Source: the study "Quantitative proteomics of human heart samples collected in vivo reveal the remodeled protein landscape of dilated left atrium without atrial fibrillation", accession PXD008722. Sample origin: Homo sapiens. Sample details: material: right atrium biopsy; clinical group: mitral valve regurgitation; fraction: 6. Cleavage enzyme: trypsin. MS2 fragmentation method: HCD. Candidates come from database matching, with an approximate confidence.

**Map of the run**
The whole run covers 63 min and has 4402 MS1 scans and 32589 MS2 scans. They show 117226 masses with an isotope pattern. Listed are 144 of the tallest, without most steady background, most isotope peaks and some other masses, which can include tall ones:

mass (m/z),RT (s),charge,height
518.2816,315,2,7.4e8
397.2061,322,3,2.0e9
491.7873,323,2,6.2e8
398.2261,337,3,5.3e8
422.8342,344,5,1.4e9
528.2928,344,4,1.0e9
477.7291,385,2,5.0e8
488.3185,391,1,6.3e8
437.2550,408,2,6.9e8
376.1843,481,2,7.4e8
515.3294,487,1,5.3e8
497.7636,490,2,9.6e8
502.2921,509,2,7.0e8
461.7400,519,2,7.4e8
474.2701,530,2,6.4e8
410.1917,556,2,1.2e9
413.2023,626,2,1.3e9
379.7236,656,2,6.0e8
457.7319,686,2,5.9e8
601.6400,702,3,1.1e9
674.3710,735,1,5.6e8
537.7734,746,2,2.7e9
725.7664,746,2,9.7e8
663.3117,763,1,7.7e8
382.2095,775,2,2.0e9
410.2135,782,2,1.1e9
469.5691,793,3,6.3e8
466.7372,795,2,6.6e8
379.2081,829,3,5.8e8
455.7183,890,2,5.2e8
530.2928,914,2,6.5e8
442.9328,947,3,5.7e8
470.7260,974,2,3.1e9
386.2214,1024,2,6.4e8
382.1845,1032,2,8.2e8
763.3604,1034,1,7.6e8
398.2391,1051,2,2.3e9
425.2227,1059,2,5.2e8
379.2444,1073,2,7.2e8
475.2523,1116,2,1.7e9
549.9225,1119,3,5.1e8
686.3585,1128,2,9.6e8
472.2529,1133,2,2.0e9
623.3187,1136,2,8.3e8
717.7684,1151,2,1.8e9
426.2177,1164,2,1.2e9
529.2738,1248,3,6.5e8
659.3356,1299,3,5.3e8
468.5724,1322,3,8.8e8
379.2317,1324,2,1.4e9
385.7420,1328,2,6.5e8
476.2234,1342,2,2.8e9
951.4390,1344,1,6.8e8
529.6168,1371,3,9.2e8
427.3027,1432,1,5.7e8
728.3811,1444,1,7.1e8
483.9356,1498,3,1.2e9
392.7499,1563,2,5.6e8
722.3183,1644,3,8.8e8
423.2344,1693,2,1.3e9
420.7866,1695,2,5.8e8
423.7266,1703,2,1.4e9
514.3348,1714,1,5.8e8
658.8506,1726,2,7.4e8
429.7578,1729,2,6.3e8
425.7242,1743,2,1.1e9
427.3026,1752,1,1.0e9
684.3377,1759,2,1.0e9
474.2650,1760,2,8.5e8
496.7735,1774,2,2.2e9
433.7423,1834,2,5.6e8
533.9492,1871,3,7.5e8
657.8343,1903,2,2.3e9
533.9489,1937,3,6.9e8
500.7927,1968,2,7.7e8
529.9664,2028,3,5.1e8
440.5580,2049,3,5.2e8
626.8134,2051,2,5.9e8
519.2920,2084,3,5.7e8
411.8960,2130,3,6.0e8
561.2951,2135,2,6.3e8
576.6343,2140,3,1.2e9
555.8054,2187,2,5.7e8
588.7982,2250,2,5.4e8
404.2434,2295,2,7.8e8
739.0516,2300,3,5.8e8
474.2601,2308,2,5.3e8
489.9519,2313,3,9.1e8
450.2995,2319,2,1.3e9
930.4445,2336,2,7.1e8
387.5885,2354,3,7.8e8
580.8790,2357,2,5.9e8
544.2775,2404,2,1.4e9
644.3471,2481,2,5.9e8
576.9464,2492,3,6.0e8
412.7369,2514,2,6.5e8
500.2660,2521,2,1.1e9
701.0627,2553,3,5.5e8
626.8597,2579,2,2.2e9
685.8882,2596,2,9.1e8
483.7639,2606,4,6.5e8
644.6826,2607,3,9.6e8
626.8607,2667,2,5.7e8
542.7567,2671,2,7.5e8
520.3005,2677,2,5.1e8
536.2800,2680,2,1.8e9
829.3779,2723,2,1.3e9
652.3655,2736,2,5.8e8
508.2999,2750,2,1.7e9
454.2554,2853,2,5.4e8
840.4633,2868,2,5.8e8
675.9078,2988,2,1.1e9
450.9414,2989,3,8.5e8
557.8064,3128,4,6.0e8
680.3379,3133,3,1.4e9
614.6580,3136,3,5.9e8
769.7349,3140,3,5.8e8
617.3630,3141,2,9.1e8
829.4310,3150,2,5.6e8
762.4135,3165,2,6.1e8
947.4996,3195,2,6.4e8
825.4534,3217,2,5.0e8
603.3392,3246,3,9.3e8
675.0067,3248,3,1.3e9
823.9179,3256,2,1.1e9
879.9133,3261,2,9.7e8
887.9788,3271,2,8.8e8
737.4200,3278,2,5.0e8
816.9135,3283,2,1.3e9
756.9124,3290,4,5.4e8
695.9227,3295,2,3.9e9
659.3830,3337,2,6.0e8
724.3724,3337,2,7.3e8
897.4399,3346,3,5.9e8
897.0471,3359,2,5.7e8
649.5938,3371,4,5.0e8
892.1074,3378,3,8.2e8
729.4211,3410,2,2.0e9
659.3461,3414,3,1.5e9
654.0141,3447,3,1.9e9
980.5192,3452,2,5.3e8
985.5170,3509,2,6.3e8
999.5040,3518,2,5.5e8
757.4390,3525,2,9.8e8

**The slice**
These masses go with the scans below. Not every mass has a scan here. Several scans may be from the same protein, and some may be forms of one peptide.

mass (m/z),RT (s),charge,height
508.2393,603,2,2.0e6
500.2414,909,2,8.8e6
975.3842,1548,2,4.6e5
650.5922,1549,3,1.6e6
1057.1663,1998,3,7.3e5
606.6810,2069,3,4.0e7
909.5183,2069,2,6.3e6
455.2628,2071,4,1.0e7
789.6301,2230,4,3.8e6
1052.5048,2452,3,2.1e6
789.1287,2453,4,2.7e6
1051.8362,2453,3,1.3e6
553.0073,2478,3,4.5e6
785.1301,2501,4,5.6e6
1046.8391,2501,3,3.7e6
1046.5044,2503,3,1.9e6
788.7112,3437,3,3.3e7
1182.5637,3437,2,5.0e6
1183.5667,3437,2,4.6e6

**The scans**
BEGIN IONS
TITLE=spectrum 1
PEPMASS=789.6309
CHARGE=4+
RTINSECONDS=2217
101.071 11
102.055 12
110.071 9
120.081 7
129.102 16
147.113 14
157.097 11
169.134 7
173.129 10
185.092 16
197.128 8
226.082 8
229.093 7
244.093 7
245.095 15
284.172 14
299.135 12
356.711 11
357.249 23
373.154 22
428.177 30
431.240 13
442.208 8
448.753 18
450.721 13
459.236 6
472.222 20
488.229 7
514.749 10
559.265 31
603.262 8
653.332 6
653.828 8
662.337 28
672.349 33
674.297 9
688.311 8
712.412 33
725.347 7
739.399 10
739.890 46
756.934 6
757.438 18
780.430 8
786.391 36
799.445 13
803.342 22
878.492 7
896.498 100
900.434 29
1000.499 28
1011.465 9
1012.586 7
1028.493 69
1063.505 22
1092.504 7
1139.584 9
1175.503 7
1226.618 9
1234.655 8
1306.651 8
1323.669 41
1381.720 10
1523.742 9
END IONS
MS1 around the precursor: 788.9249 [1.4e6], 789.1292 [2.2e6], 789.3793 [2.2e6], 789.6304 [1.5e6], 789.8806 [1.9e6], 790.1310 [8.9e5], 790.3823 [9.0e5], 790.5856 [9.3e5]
Ranked matches:
* MREAALNNQPMQVM[Oxidation]AEPSNEPSPALFHK selected as M+2, probability 50%
* MREAALNNQPM[Oxidation]QVMAEPSNEPSPALFHK selected as M+2, probability 45%
The site of the modification is ambiguous.
Source protein: Histone-lysine N-methyltransferase SMYD1 (SMYD1, Q8NB12)
What each peak is (first sequence):
m/z 896.498: y8
m/z 1028.493: b9
m/z 1323.669: y12
m/z 786.391: b7
m/z 712.412: y6
m/z 672.349: b6
m/z 559.265: b5
m/z 428.177: internal-EPSN
m/z 900.434: b8
m/z 662.337: y12++
m/z 1000.499: a9
m/z 1063.505: y19++
m/z 448.753: y8++
m/z 185.092: internal-PS
m/z 129.102: y1-H2O
m/z 147.113: y1
m/z 284.172: y2
m/z 450.721: b8++
m/z 431.240: y3
m/z 799.445: y7
m/z 299.135: internal-PSN
m/z 102.055: imm. E
m/z 157.097: internal-PS-CO
m/z 356.711: y6++
m/z 101.071: imm. Q
m/z 514.749: b9++
m/z 1011.465: b9-NH3
m/z 110.071: imm. H
m/z 674.297: internal-PMQVM[Oxidation]A
m/z 1226.618: y11
m/z 1139.584: y10
m/z 1523.742: y14
m/z 603.262: internal-PMQVM[Oxidation]
m/z 653.828: y12-NH3++
m/z 1306.651: y12-NH3
m/z 442.208: b8-NH3++
m/z 226.082: internal-NE-H2O
m/z 120.081: imm. F
m/z 878.492: y8-H2O
m/z 229.093: internal-NN
m/z 244.093: internal-NE
m/z 488.229: b4
m/z 653.332: y12-H2O++

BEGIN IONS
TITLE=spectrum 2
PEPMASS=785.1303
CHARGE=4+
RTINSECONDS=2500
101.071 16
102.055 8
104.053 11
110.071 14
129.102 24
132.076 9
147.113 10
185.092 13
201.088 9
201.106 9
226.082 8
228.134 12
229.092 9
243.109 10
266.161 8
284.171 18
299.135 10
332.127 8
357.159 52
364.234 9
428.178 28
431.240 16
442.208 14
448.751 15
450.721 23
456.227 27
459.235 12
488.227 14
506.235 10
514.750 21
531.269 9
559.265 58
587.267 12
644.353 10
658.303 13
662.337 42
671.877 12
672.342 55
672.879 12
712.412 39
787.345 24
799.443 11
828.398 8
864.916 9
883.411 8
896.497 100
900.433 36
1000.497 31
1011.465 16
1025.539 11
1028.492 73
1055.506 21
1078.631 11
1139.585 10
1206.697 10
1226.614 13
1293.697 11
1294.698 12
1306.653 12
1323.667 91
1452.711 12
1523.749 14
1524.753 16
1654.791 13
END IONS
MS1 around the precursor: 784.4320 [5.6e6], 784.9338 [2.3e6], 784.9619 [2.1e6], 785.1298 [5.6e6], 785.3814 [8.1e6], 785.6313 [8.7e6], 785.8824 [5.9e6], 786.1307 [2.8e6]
Ranked matches:
* MREAALNNQPMQVMAEPSNEPSPALFHK, probability 99%
Source protein: Histone-lysine N-methyltransferase SMYD1 (SMYD1, Q8NB12)
What each peak is:
m/z 896.497: y8
m/z 1323.667: y12
m/z 1028.492: b9
m/z 559.265: b5
m/z 672.342: b6
m/z 357.159: internal-QPM
m/z 662.337: y12++
m/z 712.412: y6
m/z 900.433: b8
m/z 1000.497: a9
m/z 428.178: internal-EPSN
m/z 456.227: internal-PMQV
m/z 129.102: y1-H2O
m/z 450.721: b8++
m/z 514.750: b9++
m/z 1055.506: y19++
m/z 284.171: y2
m/z 1011.465: b9-NH3
m/z 431.240: y3
m/z 101.071: imm. Q
m/z 1524.753: y14 M+1
m/z 448.751: y8++
m/z 1523.749: y14
m/z 442.208: b8-NH3++
m/z 110.071: imm. H
m/z 488.227: b4
m/z 1226.614: y11
m/z 185.092: internal-PS
m/z 1654.791: y15
m/z 658.303: internal-PMQVMA
m/z 228.134: internal-LN
m/z 1452.711: y13
m/z 587.267: internal-PMQVM
m/z 1025.539: y9
m/z 104.053: imm. M
m/z 799.443: y7
m/z 644.353: a6
m/z 506.235: b9-NH3++
m/z 1139.585: y10
m/z 299.135: internal-PSN
m/z 147.113: y1
m/z 243.109: internal-NQ
m/z 229.092: internal-NN
m/z 531.269: a5
m/z 201.088: internal-EA
m/z 102.055: imm. E
m/z 332.127: internal-MAE
m/z 883.411: b8-NH3
m/z 266.161: y2-H2O

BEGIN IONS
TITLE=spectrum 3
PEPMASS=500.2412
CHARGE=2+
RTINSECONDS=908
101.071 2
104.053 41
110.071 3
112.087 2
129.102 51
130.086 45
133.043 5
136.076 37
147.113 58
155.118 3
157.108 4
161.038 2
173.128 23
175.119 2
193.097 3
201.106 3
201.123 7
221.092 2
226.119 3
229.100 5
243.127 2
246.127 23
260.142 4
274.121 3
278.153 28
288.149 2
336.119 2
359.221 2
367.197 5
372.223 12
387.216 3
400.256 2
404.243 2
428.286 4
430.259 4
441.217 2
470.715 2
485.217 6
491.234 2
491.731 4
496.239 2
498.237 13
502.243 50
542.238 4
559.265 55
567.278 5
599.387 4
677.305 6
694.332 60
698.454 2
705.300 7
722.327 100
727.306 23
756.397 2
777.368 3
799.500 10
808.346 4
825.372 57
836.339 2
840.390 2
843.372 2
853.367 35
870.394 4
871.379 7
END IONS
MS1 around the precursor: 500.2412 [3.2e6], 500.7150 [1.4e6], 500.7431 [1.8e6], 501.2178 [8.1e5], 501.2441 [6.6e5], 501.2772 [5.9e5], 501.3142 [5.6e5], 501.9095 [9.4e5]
Ranked matches:
* RMVDGYMK, probability 99%
Source protein: Histone-lysine N-methyltransferase SMYD1 (SMYD1, Q8NB12)
What each peak is:
m/z 722.327: b6
m/z 694.332: a6
m/z 147.113: y1
m/z 825.372: a7
m/z 559.265: b5
m/z 129.102: y1-H2O
m/z 502.243: b4
m/z 130.086: y1-NH3
m/z 104.053: imm. M
m/z 136.076: imm. Y
m/z 853.367: b7
m/z 278.153: y2
m/z 498.237: y4
m/z 705.300: b6-NH3
m/z 485.217: b4-NH3
m/z 260.142: y2-H2O
m/z 542.238: b5-NH3
m/z 491.731: precursor-NH3++
m/z 387.216: b3
m/z 193.097: internal-GY-CO
m/z 843.372: y7
m/z 491.234: precursor-H2O++
m/z 359.221: a3
m/z 836.339: b7-NH3
m/z 288.149: b2
m/z 221.092: internal-GY
m/z 441.217: y3
m/z 336.119: internal-DGY
m/z 112.087: imm. R-NH3
Likely co-fragmented peptide: C[Carbamidomethyl]IC[Carbamidomethyl]AEGYK/2 at m/z 500.72, with b2 274.121, y3 367.197, y4 496.239, y5 567.278, y6 727.306, y7 840.390

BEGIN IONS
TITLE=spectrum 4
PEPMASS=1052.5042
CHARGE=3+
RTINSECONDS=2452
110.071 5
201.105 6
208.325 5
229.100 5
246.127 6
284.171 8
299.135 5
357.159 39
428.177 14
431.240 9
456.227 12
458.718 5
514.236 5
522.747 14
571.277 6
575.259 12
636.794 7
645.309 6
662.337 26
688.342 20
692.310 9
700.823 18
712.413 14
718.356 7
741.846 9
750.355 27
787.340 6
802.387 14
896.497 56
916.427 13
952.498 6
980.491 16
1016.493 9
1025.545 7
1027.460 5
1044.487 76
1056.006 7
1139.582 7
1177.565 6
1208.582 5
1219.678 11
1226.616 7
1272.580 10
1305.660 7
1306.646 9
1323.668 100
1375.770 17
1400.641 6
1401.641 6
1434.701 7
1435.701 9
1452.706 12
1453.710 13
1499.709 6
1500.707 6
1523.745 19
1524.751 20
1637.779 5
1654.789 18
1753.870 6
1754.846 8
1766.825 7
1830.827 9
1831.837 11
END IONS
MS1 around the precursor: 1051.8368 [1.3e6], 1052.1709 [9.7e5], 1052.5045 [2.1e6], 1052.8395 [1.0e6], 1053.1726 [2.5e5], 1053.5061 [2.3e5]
Ranked matches:
* M[Oxidation]REAALNNQPMQVMAEPSNEPSPALFHK selected as M+2, probability 99%
Source protein: Histone-lysine N-methyltransferase SMYD1 (SMYD1, Q8NB12)
What each peak is:
m/z 1323.668: y12
m/z 1044.487: b9
m/z 896.497: y8
m/z 357.159: internal-QPM
m/z 750.355: b13++
m/z 662.337: y12++
m/z 1524.751: y14 M+1
m/z 688.342: b6
m/z 1523.745: y14
m/z 700.823: b12++
m/z 1654.789: y15
m/z 980.491: b9-CH4SO
m/z 522.747: b9++
m/z 712.413: y6
m/z 802.387: b7
m/z 428.177: internal-EPSN
m/z 916.427: b8
m/z 1453.710: y13 M+1
m/z 456.227: internal-PMQV
m/z 1452.706: y13
m/z 575.259: b5
m/z 1831.837: b16 M+1
m/z 1272.580: b11
m/z 1306.646: y12-NH3
m/z 741.846: b13-NH3++
m/z 431.240: y3
m/z 1830.827: b16
m/z 1435.701: b13-CH4SO
m/z 1016.493: a9
m/z 692.310: b12-NH3++
m/z 284.171: y2
m/z 1434.701: y13-H2O
m/z 1226.616: y11
m/z 1766.825: b16-CH4SO
m/z 1139.582: y10
m/z 636.794: b11++
m/z 1025.545: y9
m/z 1305.660: y12-H2O
m/z 1500.707: b13 M+1
m/z 1401.641: b12 M+1
m/z 571.277: b10++
m/z 1400.641: b12
m/z 1499.709: b13
m/z 201.105: internal-PM-CO
m/z 1753.870: y16
m/z 1027.460: b9-NH3
m/z 110.071: imm. H
m/z 1208.582: b11-CH4SO
m/z 1637.779: b15-CH4SO
m/z 514.236: b9-NH3++
m/z 299.135: internal-PSN
m/z 458.718: b8++
m/z 229.100: internal-PM

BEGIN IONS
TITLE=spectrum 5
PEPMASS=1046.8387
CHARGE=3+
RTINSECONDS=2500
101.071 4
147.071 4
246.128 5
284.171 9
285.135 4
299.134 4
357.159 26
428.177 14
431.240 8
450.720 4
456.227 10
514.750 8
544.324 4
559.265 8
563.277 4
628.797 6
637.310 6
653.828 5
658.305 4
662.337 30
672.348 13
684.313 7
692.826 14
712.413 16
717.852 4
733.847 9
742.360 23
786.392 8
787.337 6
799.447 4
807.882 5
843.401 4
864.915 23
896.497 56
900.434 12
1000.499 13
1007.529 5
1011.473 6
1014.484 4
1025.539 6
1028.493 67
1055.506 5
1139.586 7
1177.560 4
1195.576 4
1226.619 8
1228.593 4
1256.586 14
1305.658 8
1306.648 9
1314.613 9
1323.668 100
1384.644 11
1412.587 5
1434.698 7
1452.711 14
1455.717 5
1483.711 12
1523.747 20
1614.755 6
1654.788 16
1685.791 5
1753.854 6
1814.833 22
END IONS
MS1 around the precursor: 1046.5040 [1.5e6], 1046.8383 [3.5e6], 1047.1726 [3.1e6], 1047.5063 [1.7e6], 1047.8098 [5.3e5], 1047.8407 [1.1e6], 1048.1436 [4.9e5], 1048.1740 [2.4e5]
Ranked matches:
* MREAALNNQPMQVMAEPSNEPSPALFHK selected as M+1, probability 99%
Source protein: Histone-lysine N-methyltransferase SMYD1 (SMYD1, Q8NB12)
What each peak is:
m/z 1323.668: y12
m/z 1028.493: b9
m/z 896.497: y8
m/z 662.337: y12++
m/z 357.159: internal-QPM
m/z 742.360: b13++
m/z 1814.833: b16
m/z 1523.747: y14
m/z 1654.788: y15
m/z 712.413: y6
m/z 1452.711: y13
m/z 692.826: b12++
m/z 1256.586: b11
m/z 428.177: internal-EPSN
m/z 672.348: b6
m/z 1000.499: a9
m/z 900.434: b8
m/z 1483.711: b13
m/z 1384.644: b12
m/z 456.227: internal-PMQV
m/z 733.847: b13-NH3++
m/z 1306.648: y12-NH3
m/z 284.171: y2
m/z 786.392: b7
m/z 1226.619: y11
m/z 559.265: b5
m/z 514.750: b9++
m/z 1305.658: y12-H2O
m/z 431.240: y3
m/z 684.313: b12-NH3++
m/z 1139.586: y10
m/z 1434.698: y13-H2O
m/z 1753.854: y16
m/z 1614.755: b14
m/z 1025.539: y9
m/z 1011.473: b9-NH3
m/z 628.797: b11++
m/z 1055.506: y19++
m/z 1685.791: b15
m/z 1455.717: a13
m/z 653.828: y12-NH3++
m/z 1007.529: y9-H2O
m/z 807.882: b14++
m/z 563.277: b10++
m/z 717.852: y13-H2O++
m/z 843.401: b15++
m/z 299.134: internal-PSN
m/z 285.135: internal-FH
m/z 799.447: y7
m/z 658.305: internal-PMQVMA
m/z 544.324: y4
m/z 450.720: b8++
m/z 1228.593: a11
m/z 101.071: imm. Q

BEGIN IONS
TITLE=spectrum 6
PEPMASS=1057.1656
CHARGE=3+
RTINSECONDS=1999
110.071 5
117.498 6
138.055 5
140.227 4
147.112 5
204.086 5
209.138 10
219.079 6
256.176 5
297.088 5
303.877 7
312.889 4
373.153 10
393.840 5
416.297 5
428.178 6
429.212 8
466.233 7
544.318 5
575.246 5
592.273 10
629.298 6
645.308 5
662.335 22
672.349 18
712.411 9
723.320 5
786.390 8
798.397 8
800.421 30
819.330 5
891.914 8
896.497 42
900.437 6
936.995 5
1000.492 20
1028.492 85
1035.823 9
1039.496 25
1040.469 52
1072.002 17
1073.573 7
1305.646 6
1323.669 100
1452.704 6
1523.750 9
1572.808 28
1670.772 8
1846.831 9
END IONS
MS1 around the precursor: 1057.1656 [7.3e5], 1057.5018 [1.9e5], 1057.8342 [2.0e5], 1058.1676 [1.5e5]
Relative to scan 2, the neutral mass is about 31.98 Da heavier. Recurring here: that scan's b9, y1, y6, y8, y12, y12++, y13 and y14.
Ranked matches:
* MREAALNNQPM[Oxidation]QVM[Oxidation]AEPSNEPSPALFHK, probability 90%
Source protein: Histone-lysine N-methyltransferase SMYD1 (SMYD1, Q8NB12)
What each peak is:
m/z 1323.669: y12
m/z 1028.492: b9
m/z 896.497: y8
m/z 662.335: y12++
m/z 1000.492: a9
m/z 672.349: b6
m/z 373.153: internal-QPM[Oxidation]
m/z 1523.750: y14
m/z 712.411: y6
m/z 1846.831: b16
m/z 786.390: b7
m/z 1670.772: y15
m/z 900.437: b8
m/z 428.178: internal-EPSN
m/z 1305.646: y12-H2O
m/z 219.079: internal-M[Oxidation]A
m/z 1452.704: y13
m/z 147.112: y1
m/z 110.071: imm. H
m/z 544.318: y4

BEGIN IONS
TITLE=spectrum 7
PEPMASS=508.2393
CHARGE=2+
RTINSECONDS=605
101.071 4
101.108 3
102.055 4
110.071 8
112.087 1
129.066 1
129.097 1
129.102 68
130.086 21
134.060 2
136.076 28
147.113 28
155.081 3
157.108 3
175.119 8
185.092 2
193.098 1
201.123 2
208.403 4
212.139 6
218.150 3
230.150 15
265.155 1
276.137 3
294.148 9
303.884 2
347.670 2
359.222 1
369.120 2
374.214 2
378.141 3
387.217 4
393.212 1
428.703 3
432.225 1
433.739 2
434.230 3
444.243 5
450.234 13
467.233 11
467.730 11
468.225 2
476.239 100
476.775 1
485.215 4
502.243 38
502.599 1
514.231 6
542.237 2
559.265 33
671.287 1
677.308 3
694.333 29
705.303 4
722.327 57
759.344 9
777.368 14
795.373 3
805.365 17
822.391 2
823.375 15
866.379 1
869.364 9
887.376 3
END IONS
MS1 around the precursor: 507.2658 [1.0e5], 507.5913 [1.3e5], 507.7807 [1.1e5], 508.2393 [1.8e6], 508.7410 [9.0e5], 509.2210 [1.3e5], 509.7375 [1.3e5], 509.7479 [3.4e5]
Against scan 3, the neutral mass is about 16.00 Da heavier. The peaks in common include scan 3's b3, b4, b5, b6 and y1. Shifted by that mass: that scan's b7 to 869.364, y2 to 294.148, y4 to 514.231.
Ranked matches:
* RMVDGYM[Oxidation]K, probability 99%
Source protein: Histone-lysine N-methyltransferase SMYD1 (SMYD1, Q8NB12)
What each peak is:
m/z 476.239: precursor-CH4SO++
m/z 129.102: y1-H2O
m/z 722.327: b6
m/z 502.243: b4
m/z 559.265: b5
m/z 694.333: a6
m/z 147.113: y1
m/z 136.076: imm. Y
m/z 130.086: y1-NH3
m/z 805.365: b7-CH4SO
m/z 230.150: y2-CH4SO
m/z 450.234: y4-CH4SO
m/z 294.148: y2
m/z 869.364: b7
m/z 514.231: y4
m/z 705.303: b6-NH3
m/z 485.215: b4-NH3
m/z 387.217: b3
m/z 795.373: y7-CH4SO
m/z 276.137: y2-H2O
m/z 101.108: imm. K
m/z 542.237: b5-NH3
m/z 359.222: a3
m/z 112.087: imm. R-NH3
m/z 393.212: y3-CH4SO

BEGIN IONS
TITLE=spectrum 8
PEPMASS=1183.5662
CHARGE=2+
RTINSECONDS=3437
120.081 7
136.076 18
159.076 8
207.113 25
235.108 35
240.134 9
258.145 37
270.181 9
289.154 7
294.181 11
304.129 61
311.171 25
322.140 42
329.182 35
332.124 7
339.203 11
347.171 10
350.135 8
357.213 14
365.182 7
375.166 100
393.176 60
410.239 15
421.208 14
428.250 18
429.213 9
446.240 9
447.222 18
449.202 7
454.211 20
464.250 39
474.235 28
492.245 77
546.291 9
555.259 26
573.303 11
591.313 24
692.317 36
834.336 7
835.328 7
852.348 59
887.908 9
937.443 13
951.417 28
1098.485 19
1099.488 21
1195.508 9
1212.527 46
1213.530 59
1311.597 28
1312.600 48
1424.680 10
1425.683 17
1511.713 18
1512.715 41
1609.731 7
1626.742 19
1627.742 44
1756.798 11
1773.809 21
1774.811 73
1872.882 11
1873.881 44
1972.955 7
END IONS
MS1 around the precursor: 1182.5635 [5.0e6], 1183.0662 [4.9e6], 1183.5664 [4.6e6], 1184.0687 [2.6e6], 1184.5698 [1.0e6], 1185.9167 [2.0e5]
Ranked matches:
* AYSAVVFDSLVNFVC[Carbamidomethyl]HTC[Carbamidomethyl]FK selected as M+2, probability 99%
Source protein: Histone-lysine N-methyltransferase SMYD1 (SMYD1, Q8NB12)
What each peak is:
m/z 375.166: b4-H2O
m/z 492.245: b5
m/z 1774.811: y14 M+1
m/z 304.129: b3-H2O
m/z 393.176: b4
m/z 1213.530: y9 M+1
m/z 852.348: y6
m/z 1312.600: y10 M+1
m/z 1212.527: y9
m/z 1627.742: y13 M+1
m/z 1873.881: y15 M+1
m/z 322.140: b3
m/z 1512.715: y12 M+1
m/z 464.250: a5
m/z 258.145: internal-SAV
m/z 692.317: y5
m/z 235.108: b2
m/z 1311.597: y10
m/z 474.235: b5-H2O
m/z 951.417: y7
m/z 555.259: y4
m/z 207.113: a2
m/z 591.313: b6
m/z 1099.488: y8 M+1
m/z 1773.809: y14
m/z 454.211: y3
m/z 1098.485: y8
m/z 1626.742: y13
m/z 1511.713: y12
m/z 136.076: imm. Y
m/z 1425.683: y11 M+1
m/z 357.213: internal-SAVV
m/z 421.208: internal-YSAV
m/z 573.303: b6-H2O
m/z 1872.882: y15
m/z 294.181: y2
m/z 1424.680: y11
m/z 1195.508: y9-NH3
m/z 270.181: internal-AVV
m/z 240.134: internal-SAV-H2O
m/z 159.076: internal-SA
m/z 350.135: internal-FDS
m/z 332.124: internal-FDS-H2O
m/z 835.328: y6-NH3
m/z 449.202: internal-VFDS
m/z 365.182: a4
m/z 834.336: y6-H2O
m/z 120.081: imm. F

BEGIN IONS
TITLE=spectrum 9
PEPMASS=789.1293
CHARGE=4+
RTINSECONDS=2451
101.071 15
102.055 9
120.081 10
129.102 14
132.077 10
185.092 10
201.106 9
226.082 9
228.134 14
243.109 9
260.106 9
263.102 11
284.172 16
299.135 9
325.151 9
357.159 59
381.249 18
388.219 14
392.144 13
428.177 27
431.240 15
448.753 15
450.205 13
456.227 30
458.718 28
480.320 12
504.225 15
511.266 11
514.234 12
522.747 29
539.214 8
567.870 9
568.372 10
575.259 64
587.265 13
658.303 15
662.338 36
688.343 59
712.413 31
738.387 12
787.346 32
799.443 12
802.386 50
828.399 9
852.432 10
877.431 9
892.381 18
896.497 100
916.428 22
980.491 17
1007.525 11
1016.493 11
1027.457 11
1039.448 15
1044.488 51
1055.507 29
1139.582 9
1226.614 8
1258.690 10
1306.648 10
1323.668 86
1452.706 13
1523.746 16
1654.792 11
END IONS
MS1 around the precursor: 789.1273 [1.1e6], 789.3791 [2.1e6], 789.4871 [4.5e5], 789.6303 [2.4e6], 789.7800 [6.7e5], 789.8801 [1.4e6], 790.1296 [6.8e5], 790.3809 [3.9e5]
Relative to scan 6, the neutral mass is about 15.99 Da lighter. Shared peaks include that scan's y6, y8, y12, y12++, y13 and y14. Moved by the same mass: that scan's y15 to 1654.792.
Ranked matches:
* M[Oxidation]REAALNNQPMQVMAEPSNEPSPALFHK, probability 99%
Source protein: Histone-lysine N-methyltransferase SMYD1 (SMYD1, Q8NB12)
What each peak is:
m/z 896.497: y8
m/z 1323.668: y12
m/z 575.259: b5
m/z 688.343: b6
m/z 357.159: internal-QPM
m/z 1044.488: b9
m/z 802.386: b7
m/z 662.338: y12++
m/z 712.413: y6
m/z 456.227: internal-PMQV
m/z 1055.507: y19++
m/z 522.747: b9++
m/z 458.718: b8++
m/z 428.177: internal-EPSN
m/z 916.428: b8
m/z 980.491: b9-CH4SO
m/z 284.172: y2
m/z 1523.746: y14
m/z 658.303: internal-PMQVMA
m/z 431.240: y3
m/z 101.071: imm. Q
m/z 504.225: b4
m/z 448.753: y8++
m/z 129.102: y1-H2O
m/z 228.134: internal-LN
m/z 1452.706: y13
m/z 587.265: internal-PMQVM
m/z 450.205: b8-NH3++
m/z 738.387: b7-CH4SO
m/z 514.234: b9-NH3++
m/z 799.443: y7
m/z 1654.792: y15
m/z 1027.457: b9-NH3
m/z 1016.493: a9
m/z 1007.525: y9-H2O
m/z 185.092: internal-PS
m/z 120.081: imm. F
m/z 852.432: b8-CH4SO
m/z 1306.648: y12-NH3
m/z 299.135: internal-PSN
m/z 1139.582: y10
m/z 243.109: internal-NQ
m/z 102.055: imm. E
m/z 260.106: internal-MQ
m/z 877.431: y16++
m/z 1226.614: y11

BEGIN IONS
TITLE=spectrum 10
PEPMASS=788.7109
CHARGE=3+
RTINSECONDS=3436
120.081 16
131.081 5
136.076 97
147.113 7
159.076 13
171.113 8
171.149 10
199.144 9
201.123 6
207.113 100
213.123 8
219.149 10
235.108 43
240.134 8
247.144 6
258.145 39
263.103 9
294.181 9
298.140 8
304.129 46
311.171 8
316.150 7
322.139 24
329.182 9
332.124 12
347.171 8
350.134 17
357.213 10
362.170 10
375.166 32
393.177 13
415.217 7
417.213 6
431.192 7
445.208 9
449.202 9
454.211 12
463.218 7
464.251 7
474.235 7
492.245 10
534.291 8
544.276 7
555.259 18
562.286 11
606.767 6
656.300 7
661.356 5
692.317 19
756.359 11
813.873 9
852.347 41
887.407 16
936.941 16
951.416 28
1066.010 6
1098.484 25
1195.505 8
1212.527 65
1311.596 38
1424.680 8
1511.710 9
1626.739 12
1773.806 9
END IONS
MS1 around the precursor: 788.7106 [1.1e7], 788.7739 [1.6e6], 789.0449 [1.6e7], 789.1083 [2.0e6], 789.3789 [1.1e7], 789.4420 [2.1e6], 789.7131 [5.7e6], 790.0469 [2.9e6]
Ranked matches:
* AYSAVVFDSLVNFVC[Carbamidomethyl]HTC[Carbamidomethyl]FK, probability 99%
Source protein: Histone-lysine N-methyltransferase SMYD1 (SMYD1, Q8NB12)
What each peak is:
m/z 207.113: a2
m/z 136.076: imm. Y
m/z 1212.527: y9
m/z 304.129: b3-H2O
m/z 235.108: b2
m/z 852.347: y6
m/z 258.145: internal-SAV
m/z 1311.596: y10
m/z 375.166: b4-H2O
m/z 951.416: y7
m/z 1098.484: y8
m/z 322.139: b3
m/z 692.317: y5
m/z 555.259: y4
m/z 350.134: internal-FDS
m/z 887.407: y14++
m/z 120.081: imm. F
m/z 936.941: y15++
m/z 393.177: b4
m/z 159.076: internal-SA
m/z 1626.739: y13
m/z 332.124: internal-FDS-H2O
m/z 454.211: y3
m/z 756.359: y12++
m/z 357.213: internal-SAVV
m/z 362.170: internal-VFD
m/z 492.245: b5
m/z 171.149: internal-VV-CO
m/z 219.149: internal-VF-CO
m/z 1511.710: y12
m/z 294.181: y2
m/z 449.202: internal-VFDS
m/z 263.103: internal-FD
m/z 813.873: y13++
m/z 1773.806: y14
m/z 199.144: internal-VV
m/z 1424.680: y11
m/z 298.140: internal-DSL-H2O
m/z 1195.505: y9-NH3
m/z 240.134: internal-SAV-H2O
m/z 171.113: internal-AV
m/z 464.251: a5
m/z 415.217: internal-DSLV
m/z 463.218: internal-FDSL
m/z 474.235: b5-H2O
m/z 147.113: y1
m/z 316.150: internal-DSL
m/z 656.300: y10++
m/z 247.144: internal-VF
m/z 606.767: y9++
m/z 201.123: internal-SL
m/z 131.081: internal-SA-CO

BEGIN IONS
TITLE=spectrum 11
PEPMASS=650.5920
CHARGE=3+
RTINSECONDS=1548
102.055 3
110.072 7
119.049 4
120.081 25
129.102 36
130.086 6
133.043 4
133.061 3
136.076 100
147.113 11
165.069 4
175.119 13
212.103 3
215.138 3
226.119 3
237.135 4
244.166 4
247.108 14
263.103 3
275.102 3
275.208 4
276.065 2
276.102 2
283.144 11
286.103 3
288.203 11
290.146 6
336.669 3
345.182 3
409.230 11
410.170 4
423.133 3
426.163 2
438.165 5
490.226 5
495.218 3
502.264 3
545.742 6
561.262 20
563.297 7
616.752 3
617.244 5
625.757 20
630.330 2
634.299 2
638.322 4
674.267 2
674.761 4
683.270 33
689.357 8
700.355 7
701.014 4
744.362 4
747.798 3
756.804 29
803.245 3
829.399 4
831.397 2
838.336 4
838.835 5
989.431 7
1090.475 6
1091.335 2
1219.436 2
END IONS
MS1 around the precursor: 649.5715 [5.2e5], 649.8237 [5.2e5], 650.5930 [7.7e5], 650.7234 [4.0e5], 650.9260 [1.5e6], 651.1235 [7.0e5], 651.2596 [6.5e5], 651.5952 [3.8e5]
Ranked matches:
* [Gln->pyro-Glu]-QYYFDC[Carbamidomethyl]TC[Carbamidomethyl]EHC[Carbamidomethyl]QKK, probability 99%
Source protein: Histone-lysine N-methyltransferase SMYD1 (SMYD1, Q8NB12)
What each peak is:
m/z 136.076: imm. Y
m/z 129.102: y1-H2O
m/z 683.270: y10++
m/z 756.804: y11++
m/z 120.081: imm. F
m/z 625.757: y9++
m/z 247.108: a2
m/z 147.113: y1
m/z 700.355: y5
m/z 989.431: y7
m/z 110.072: imm. H
m/z 563.297: y4
m/z 545.742: y8++
m/z 1090.475: y8
m/z 130.086: y1-NH3
m/z 438.165: b3
m/z 838.835: y12++ M+1
m/z 617.244: y9-NH3++
m/z 275.208: y2
m/z 838.336: y12++
m/z 133.043: imm. C(cam)
m/z 674.761: y10-NH3++
m/z 410.170: a3
m/z 829.399: y6
m/z 616.752: y9-H2O++
m/z 423.133: internal-FDC[Carbamidomethyl]
m/z 747.798: y11-H2O++
m/z 102.055: imm. E
m/z 495.218: y7++
m/z 275.102: b2
m/z 263.103: internal-FD
m/z 674.267: y10-H2O++
m/z 276.065: internal-DC[Carbamidomethyl]
m/z 426.163: internal-YFD

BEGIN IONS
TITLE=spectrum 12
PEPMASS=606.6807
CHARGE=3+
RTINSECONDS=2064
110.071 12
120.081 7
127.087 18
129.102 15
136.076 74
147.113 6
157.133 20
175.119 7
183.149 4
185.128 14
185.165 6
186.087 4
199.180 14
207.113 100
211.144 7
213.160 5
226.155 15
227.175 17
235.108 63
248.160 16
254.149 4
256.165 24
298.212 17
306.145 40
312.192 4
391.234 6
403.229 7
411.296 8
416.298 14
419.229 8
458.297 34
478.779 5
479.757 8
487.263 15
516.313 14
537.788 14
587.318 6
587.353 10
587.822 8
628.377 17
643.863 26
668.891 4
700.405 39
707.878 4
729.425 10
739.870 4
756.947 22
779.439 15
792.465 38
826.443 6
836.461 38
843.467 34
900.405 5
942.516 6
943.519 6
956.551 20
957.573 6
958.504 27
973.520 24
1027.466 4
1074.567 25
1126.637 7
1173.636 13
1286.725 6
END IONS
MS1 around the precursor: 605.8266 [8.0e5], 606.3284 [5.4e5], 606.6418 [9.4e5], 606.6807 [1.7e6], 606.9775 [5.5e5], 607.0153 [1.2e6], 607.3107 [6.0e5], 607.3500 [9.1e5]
Ranked matches:
* AYAILLVTHGPSHPITK, probability 99%
Source protein: Histone-lysine N-methyltransferase SMYD1 (SMYD1, Q8NB12)
What each peak is:
m/z 207.113: a2
m/z 136.076: imm. Y
m/z 235.108: b2
m/z 306.145: b3
m/z 700.405: y13++
m/z 792.465: y15++
m/z 836.461: y8
m/z 458.297: y4
m/z 643.863: y12++
m/z 1074.567: y10
m/z 973.520: y9
m/z 756.947: y14++
m/z 157.133: internal-AI-CO
m/z 227.175: internal-IL
m/z 298.212: internal-AIL
m/z 248.160: y2
m/z 779.439: y7
m/z 129.102: y1-H2O
m/z 487.263: y9++
m/z 537.788: y10++
m/z 185.128: internal-AI
m/z 199.180: internal-IL-CO
m/z 1173.636: y11
m/z 110.071: imm. H
m/z 419.229: b4
m/z 411.296: internal-AILL
m/z 587.822: y11++ M+1
m/z 211.144: internal-PI
m/z 587.318: y11++
m/z 147.113: y1
m/z 391.234: a4
m/z 1286.725: y12
m/z 185.165: internal-LV-CO
m/z 213.160: internal-LV
m/z 183.149: internal-PI-CO
m/z 312.192: internal-PIT

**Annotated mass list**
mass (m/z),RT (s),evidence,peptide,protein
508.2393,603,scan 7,RMVDGYM[Oxidation]K,SMYD1
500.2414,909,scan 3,RMVDGYMK,SMYD1
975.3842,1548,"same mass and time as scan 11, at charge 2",[Gln->pyro-Glu]-QYYFDC[Carbamidomethyl]TC[Carbamidomethyl]EHC[Carbamidomethyl]QKK,SMYD1
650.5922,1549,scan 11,[Gln->pyro-Glu]-QYYFDC[Carbamidomethyl]TC[Carbamidomethyl]EHC[Carbamidomethyl]QKK,SMYD1
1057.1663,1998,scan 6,MREAALNNQPM[Oxidation]QVM[Oxidation]AEPSNEPSPALFHK,SMYD1
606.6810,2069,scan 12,AYAILLVTHGPSHPITK,SMYD1
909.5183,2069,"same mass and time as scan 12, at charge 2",AYAILLVTHGPSHPITK,SMYD1
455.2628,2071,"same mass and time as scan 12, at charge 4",AYAILLVTHGPSHPITK,SMYD1
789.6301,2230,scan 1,MREAALNNQPMQVM[Oxidation]AEPSNEPSPALFHK selected as M+2 (site uncertain),SMYD1
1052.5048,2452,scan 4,M[Oxidation]REAALNNQPMQVMAEPSNEPSPALFHK selected as M+2,SMYD1
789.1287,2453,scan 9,M[Oxidation]REAALNNQPMQVMAEPSNEPSPALFHK,SMYD1
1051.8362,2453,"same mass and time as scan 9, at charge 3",M[Oxidation]REAALNNQPMQVMAEPSNEPSPALFHK,SMYD1
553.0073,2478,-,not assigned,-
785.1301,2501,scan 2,MREAALNNQPMQVMAEPSNEPSPALFHK,SMYD1
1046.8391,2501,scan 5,MREAALNNQPMQVMAEPSNEPSPALFHK selected as M+1,SMYD1
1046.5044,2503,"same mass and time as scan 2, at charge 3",MREAALNNQPMQVMAEPSNEPSPALFHK,SMYD1
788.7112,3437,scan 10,AYSAVVFDSLVNFVC[Carbamidomethyl]HTC[Carbamidomethyl]FK,SMYD1
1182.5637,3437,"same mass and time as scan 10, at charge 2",AYSAVVFDSLVNFVC[Carbamidomethyl]HTC[Carbamidomethyl]FK,SMYD1
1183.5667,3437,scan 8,AYSAVVFDSLVNFVC[Carbamidomethyl]HTC[Carbamidomethyl]FK selected as M+2,SMYD1

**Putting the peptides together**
- Scans 1, 2, 3, 4, 5, 6, 7, 8, 9, 10, 11 and 12: 5 peptides of Histone-lysine N-methyltransferase SMYD1 (SMYD1, Q8NB12). These scans cover residues 38-57, 269-282, 376-383, 419-435 and 461-488 of its 490 residues.